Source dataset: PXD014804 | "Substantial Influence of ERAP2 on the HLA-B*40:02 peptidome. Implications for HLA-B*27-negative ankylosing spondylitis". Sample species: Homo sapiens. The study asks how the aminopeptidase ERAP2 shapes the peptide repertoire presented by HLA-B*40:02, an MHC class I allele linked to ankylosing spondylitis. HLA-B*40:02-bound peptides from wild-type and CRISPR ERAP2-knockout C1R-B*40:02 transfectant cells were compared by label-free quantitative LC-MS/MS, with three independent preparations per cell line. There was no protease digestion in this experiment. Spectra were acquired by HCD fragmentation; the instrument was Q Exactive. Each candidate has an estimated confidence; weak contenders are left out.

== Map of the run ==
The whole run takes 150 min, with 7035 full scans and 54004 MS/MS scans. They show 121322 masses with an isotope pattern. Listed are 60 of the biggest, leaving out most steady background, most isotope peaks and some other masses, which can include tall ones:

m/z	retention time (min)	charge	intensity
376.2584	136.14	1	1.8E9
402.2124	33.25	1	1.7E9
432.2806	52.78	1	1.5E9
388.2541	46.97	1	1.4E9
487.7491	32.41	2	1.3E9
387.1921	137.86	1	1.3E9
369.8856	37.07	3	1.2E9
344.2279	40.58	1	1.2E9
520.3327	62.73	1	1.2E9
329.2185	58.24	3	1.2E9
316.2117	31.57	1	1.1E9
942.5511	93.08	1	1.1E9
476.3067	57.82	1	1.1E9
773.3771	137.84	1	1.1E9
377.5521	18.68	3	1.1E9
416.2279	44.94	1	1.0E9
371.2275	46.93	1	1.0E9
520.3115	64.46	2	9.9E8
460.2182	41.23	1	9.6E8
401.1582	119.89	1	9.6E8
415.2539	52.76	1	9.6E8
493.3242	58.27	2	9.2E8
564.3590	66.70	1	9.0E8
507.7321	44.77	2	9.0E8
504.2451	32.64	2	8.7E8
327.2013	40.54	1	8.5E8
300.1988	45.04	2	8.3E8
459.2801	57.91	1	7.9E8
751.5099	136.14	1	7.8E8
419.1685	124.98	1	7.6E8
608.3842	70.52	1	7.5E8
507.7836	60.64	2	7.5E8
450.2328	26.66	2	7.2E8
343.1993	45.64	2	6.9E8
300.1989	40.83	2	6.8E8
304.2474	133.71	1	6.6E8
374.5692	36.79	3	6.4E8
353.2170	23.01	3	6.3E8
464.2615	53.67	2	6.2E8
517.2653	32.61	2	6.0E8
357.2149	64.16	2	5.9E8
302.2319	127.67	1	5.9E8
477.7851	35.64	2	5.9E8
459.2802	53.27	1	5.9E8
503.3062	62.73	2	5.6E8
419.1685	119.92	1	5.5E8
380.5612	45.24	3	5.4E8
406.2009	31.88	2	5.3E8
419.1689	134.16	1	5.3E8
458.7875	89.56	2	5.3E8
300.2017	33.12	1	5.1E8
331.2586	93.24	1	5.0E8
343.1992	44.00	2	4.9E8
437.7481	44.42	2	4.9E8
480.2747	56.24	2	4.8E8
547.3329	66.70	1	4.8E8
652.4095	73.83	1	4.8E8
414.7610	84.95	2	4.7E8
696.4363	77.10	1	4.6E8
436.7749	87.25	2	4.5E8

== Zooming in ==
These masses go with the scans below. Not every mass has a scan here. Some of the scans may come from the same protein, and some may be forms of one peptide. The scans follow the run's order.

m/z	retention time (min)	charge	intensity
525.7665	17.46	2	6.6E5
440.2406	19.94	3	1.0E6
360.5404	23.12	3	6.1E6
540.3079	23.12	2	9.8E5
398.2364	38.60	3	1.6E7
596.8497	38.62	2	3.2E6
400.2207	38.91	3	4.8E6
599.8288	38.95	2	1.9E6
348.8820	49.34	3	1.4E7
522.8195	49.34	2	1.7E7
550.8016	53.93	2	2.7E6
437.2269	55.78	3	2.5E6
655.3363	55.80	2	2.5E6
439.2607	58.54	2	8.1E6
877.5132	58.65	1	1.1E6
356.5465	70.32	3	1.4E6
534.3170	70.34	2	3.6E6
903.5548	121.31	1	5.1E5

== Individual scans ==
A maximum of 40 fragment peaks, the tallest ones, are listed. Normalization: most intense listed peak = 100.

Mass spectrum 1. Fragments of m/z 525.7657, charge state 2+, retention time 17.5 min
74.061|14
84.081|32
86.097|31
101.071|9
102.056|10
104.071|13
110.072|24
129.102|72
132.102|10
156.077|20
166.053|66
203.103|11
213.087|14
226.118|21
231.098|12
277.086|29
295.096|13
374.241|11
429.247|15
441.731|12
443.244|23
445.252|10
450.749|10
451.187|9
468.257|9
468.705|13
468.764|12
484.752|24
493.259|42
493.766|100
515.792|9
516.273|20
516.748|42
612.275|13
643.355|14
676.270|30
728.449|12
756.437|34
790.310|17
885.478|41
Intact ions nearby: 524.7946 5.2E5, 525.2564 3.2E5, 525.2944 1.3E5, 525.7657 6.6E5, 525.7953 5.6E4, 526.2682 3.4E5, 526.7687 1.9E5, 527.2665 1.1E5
Peak annotations:
166.053 → y1+
295.096 → y2+
643.355 → b7+
756.437 → b8+
885.478 → b9+
443.244 → b9++
231.098 → y2-CH4SO+
277.086 → y2-H2O+
468.257 → b5-NH3+
74.061 → a1+
493.766 → prec-CH4SO++
86.097 → imm(L/I)
102.056 → imm(E)
Putative peptide: TVARGSALEM(+15.99)
Certainty: moderate, 65%
Other contenders: GERKTALEM(+15.99) - very weak, 10%
Different peptides fit this precursor.

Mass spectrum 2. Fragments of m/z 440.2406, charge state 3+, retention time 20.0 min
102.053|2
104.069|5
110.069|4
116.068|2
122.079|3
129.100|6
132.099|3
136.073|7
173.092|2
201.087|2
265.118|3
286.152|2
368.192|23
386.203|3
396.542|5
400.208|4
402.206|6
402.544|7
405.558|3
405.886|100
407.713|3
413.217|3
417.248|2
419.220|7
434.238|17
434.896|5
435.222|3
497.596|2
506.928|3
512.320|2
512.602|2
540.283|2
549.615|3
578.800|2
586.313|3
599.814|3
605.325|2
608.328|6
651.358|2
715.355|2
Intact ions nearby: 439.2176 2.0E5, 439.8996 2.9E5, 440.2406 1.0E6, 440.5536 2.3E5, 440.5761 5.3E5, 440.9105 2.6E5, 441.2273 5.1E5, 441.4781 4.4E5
Peak annotations: no assignments
Putative peptide: unidentified

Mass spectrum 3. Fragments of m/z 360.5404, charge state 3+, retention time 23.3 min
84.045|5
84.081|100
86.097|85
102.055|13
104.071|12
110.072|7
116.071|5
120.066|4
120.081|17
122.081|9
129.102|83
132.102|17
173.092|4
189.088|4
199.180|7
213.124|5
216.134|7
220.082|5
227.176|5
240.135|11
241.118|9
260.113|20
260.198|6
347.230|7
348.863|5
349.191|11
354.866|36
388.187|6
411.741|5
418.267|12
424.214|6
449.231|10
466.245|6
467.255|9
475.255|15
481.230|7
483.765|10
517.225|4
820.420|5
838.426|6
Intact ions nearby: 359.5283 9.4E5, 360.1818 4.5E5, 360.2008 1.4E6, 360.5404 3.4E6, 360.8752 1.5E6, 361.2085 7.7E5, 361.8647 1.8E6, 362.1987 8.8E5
Peak annotations:
132.102 → y1+
260.198 → y2+
347.230 → y3+
418.267 → y4+
411.741 → y7++
820.420 → b7+
467.255 → y8-H2O++
240.135 → b2-H2O+
241.118 → b2-NH3+
388.187 → b3-NH3+
517.225 → b4-NH3+
466.245 → b8-NH3++
354.866 → prec-NH3+++
84.045 → imm(E-H2O)
84.081 → imm(K-NH3)
86.097 → imm(L/I)
102.055 → imm(E)
120.081 → imm(F)
Putative peptide: KEFEKASKI
Certainty: very strong, 99%
From: Telomeric repeat-binding factor 2 (TERF2, Q15554)

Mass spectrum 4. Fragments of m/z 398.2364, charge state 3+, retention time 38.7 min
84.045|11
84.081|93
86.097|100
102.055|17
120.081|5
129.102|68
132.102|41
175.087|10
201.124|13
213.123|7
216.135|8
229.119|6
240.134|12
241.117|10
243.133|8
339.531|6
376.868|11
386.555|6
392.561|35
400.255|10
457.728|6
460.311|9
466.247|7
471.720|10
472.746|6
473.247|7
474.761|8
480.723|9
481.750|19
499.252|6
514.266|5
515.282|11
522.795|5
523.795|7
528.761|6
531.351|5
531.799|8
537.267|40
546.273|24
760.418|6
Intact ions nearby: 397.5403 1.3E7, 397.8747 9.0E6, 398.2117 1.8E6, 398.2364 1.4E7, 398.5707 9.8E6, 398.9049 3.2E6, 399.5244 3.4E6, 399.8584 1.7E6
Compared with scan 3, the neutral mass is about 113.09 Da heavier. The peaks in common include scan 3's y1+. Shifted by that mass: that scan's y3+ to 460.311 (y4+ here), y4+ to 531.351 (y5+ here).
Peak annotations:
132.102 → y1+
460.311 → y4+
531.351 → y5+
474.761 → b8++
523.795 → y9-H2O++
240.134 → b2-H2O+
241.117 → b2-NH3+
466.247 → b8-NH3++
522.795 → b9-NH3++
392.561 → prec-NH3+++
400.255 → internal-ASKI
84.045 → imm(E-H2O)
84.081 → imm(K-NH3)
86.097 → imm(L/I)
102.055 → imm(E)
120.081 → imm(F)
Putative peptide: KEFEKASKIL
Certainty: strong, 85%
From: Telomeric repeat-binding factor 2 (TERF2, Q15554)

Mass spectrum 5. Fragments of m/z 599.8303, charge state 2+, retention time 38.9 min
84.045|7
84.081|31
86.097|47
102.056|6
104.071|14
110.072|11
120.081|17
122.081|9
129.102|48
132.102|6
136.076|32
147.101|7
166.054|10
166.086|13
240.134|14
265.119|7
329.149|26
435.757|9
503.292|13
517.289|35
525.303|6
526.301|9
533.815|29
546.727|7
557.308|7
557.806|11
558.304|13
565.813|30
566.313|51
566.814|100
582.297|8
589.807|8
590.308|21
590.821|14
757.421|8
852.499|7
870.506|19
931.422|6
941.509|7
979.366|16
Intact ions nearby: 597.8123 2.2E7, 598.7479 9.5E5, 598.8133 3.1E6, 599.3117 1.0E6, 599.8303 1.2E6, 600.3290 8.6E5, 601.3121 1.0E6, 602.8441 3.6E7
Peak annotations:
166.086 → y1+
329.149 → y2+
941.509 → y7+
757.421 → b6+
870.506 → b7+
435.757 → b7++
517.289 → b8++
240.134 → b2-H2O+
852.499 → b7-H2O+
590.821 → prec-H2O++
84.045 → imm(E-H2O)
84.081 → imm(K-NH3)
86.097 → imm(L/I)
102.056 → imm(E)
120.081 → imm(F)
136.076 → imm(Y)
Putative peptide: KEKQDKIYF
Certainty: very strong, 99%
From: Endoplasmin (HSP90B1, P14625)

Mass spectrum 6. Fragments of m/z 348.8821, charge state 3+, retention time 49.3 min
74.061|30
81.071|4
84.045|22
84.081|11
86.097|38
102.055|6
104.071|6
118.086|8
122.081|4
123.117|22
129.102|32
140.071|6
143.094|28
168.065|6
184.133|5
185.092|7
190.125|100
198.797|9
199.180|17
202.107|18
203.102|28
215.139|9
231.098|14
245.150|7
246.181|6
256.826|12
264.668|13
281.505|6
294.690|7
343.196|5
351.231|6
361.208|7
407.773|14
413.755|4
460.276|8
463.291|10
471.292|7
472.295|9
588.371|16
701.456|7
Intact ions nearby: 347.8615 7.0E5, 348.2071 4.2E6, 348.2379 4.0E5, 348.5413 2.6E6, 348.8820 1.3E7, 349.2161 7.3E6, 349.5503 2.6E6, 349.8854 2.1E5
Peak annotations:
118.086 → y1+
246.181 → y2+
361.208 → y3+
460.276 → y4+
588.371 → y5+
294.690 → y5++
701.456 → y6+
351.231 → y6++
407.773 → y7++
472.295 → y8++
231.098 → b2+
343.196 → y3-H2O+
463.291 → y8-H2O++
74.061 → a1+
203.102 → a2+
471.292 → internal-KVDK
84.045 → imm(E-H2O)
84.081 → imm(K-NH3)
86.097 → imm(L/I)
102.055 → imm(E)
Putative peptide: TELIKVDKV
Certainty: very strong, 99%
From: Transcription initiation factor IIA subunit 2 (GTF2A2, P52657)

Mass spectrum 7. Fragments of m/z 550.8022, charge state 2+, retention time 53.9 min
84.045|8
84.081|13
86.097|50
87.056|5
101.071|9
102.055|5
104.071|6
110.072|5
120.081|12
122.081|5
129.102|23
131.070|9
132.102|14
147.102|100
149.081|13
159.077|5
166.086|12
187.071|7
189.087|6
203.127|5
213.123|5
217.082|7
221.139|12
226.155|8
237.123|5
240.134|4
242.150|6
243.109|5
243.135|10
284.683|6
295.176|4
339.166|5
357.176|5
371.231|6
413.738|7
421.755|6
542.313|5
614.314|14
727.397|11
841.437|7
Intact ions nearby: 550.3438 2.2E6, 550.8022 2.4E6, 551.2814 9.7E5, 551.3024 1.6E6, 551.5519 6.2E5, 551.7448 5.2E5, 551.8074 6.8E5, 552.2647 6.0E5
Peak annotations:
132.102 → y1+
371.231 → b3+
614.314 → b5+
727.397 → b6+
841.437 → b7+
242.150 → y2-H2O+
243.135 → y2-NH3+
357.176 → y3-NH3+
240.134 → b2-H2O+
84.045 → imm(E-H2O)
84.081 → imm(K-NH3)
86.097 → imm(L/I)
87.056 → imm(N)
101.071 → imm(Q)
102.055 → imm(E)
Putative peptide: KEIQDINQL
Certainty: strong, 95%
From: snRNA-activating protein complex subunit 4 (SNAPC4, Q5SXM2)

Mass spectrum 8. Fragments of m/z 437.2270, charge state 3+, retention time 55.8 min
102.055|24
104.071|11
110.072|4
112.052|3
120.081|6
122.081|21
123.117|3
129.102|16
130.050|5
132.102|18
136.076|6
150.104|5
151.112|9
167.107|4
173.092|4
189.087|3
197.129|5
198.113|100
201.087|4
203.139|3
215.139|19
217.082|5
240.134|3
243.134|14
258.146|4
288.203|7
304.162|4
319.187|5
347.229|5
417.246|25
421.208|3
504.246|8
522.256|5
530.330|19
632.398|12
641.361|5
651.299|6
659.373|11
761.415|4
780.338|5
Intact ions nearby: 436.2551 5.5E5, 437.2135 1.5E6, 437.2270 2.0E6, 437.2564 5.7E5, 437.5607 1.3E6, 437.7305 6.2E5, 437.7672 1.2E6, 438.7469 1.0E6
Peak annotations:
132.102 → y1+
288.203 → y2+
417.246 → y3+
530.330 → y4+
659.373 → y5+
258.146 → b2+
421.208 → b3+
522.256 → b4+
651.299 → b5+
780.338 → b6+
641.361 → y5-H2O+
240.134 → b2-H2O+
504.246 → b4-H2O+
102.055 → imm(E)
136.076 → imm(Y)
Putative peptide: KEYTEEIERL
Certainty: very strong, 99%
From: Kinesin-like protein KIF11 (KIF11, P52732)

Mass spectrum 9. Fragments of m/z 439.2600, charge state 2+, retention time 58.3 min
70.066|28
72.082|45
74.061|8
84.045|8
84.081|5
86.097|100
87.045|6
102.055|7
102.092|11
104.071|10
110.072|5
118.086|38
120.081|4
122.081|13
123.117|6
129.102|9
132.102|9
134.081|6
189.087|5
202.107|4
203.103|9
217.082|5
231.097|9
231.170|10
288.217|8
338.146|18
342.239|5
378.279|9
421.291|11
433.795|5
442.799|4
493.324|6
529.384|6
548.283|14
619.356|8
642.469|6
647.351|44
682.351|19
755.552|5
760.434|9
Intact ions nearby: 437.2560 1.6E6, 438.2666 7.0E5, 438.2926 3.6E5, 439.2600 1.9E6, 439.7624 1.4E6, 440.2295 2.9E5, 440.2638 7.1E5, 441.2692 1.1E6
Peak annotations:
118.086 → y1+
231.170 → y2+
338.146 → b3+
548.283 → b5+
647.351 → b6+
760.434 → b7+
619.356 → a6+
70.066 → imm(P)
72.082 → imm(V)
84.045 → imm(E-H2O)
86.097 → imm(L/I)
102.055 → imm(E)
110.072 → imm(H)
Putative peptide: AEHPIVIV
Certainty: strong, 95%
From: Probable ATP-dependent RNA helicase DHX37 (DHX37, Q8IY37)

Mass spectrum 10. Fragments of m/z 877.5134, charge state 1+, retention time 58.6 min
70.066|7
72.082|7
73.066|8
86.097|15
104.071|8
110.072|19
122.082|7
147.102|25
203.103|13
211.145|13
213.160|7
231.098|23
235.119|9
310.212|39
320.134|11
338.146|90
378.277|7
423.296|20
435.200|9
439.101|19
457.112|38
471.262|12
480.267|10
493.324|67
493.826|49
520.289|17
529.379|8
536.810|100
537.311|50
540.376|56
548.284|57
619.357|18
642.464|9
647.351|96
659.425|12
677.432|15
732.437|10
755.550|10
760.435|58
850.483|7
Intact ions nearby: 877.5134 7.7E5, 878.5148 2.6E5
Same neutral mass as scan 9, in a different charge state and at about the same time. Recurring here: scan 9's b3+, b5+, b6+ and b7+.
Peak annotations:
540.376 → y5+
677.432 → y6+
338.146 → b3+
435.200 → b4+
548.284 → b5+
647.351 → b6+
760.435 → b7+
213.160 → y2-H2O+
520.289 → a5+
619.357 → a6+
732.437 → a7+
211.145 → internal-PI
235.119 → internal-HP
310.212 → internal-PIV
423.296 → internal-PIVI
70.066 → imm(P)
72.082 → imm(V)
86.097 → imm(L/I)
110.072 → imm(H)
Putative peptide: AEHPIVIV
Certainty: very strong, 99%
From: Probable ATP-dependent RNA helicase DHX37 (DHX37, Q8IY37)

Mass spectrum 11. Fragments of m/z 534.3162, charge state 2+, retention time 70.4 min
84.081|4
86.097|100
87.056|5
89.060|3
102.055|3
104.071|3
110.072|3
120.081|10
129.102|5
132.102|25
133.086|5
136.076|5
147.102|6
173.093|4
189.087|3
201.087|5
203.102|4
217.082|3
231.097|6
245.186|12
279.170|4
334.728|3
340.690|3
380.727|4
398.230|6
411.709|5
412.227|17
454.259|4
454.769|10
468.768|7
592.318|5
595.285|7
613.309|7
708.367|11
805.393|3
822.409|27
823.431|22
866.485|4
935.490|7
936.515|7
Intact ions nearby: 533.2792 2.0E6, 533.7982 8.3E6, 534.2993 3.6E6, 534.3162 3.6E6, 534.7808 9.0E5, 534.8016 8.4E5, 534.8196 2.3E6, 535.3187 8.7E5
Peak annotations:
132.102 → y1+
245.186 → y2+
613.309 → b5+
412.227 → b7++
468.768 → b8++
84.081 → imm(K-NH3)
86.097 → imm(L/I)
102.055 → imm(E)
110.072 → imm(H)
120.081 → imm(F)
Putative peptide: KEFHAPLII
Certainty: strong, 90%
From: UDP-N-acetylhexosamine pyrophosphorylase (UAP1, Q16222)

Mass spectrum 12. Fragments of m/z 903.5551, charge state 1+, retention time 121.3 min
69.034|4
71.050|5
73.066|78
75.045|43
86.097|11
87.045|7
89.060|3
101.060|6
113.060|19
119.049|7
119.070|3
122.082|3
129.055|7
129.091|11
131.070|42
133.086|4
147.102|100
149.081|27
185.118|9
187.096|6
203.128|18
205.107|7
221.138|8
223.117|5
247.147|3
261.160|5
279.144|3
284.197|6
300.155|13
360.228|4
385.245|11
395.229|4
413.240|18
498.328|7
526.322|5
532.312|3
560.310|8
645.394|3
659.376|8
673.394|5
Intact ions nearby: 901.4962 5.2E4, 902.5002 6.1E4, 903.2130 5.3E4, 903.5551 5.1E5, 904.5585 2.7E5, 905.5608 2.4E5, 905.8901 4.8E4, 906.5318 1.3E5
Peak annotations:
300.155 → b3+
413.240 → b4+
526.322 → b5+
673.394 → b6+
360.228 → y3-H2O+
395.229 → b4-H2O+
385.245 → a4+
498.328 → a5+
645.394 → a6+
86.097 → imm(L/I)
Putative peptide: IADILFVL
Certainty: weak, 55%
Other contenders: LEGLIFVI - very weak, 25%
Different peptides fit this precursor.

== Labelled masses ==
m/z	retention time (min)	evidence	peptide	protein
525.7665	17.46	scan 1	TVARGSALEM(+15.99) (uncertain)	-
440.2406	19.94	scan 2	unassigned	-
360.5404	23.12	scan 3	KEFEKASKI	TERF2
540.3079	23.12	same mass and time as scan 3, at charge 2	KEFEKASKI	TERF2
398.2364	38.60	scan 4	KEFEKASKIL	TERF2
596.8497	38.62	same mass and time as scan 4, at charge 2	KEFEKASKIL	TERF2
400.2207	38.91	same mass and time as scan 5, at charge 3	KEKQDKIYF	HSP90B1
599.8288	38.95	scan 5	KEKQDKIYF	HSP90B1
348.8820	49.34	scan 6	TELIKVDKV	GTF2A2
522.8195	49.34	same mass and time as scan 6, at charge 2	TELIKVDKV	GTF2A2
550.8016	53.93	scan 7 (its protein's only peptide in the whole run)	KEIQDINQL	SNAPC4 (rests on one peptide)
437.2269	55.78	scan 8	KEYTEEIERL	KIF11
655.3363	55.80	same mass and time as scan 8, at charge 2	KEYTEEIERL	KIF11
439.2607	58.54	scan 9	AEHPIVIV	DHX37
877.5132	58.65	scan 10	AEHPIVIV	DHX37
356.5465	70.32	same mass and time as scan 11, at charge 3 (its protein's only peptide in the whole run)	KEFHAPLII	UAP1 (rests on one peptide)
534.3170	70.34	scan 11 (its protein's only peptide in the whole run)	KEFHAPLII	UAP1 (rests on one peptide)
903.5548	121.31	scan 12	IADILFVL (uncertain)	-

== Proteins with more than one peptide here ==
- Scans 3 and 4: 2 peptides of Telomeric repeat-binding factor 2 (TERF2, Q15554). These scans cover residues 211-220 of its 542 residues.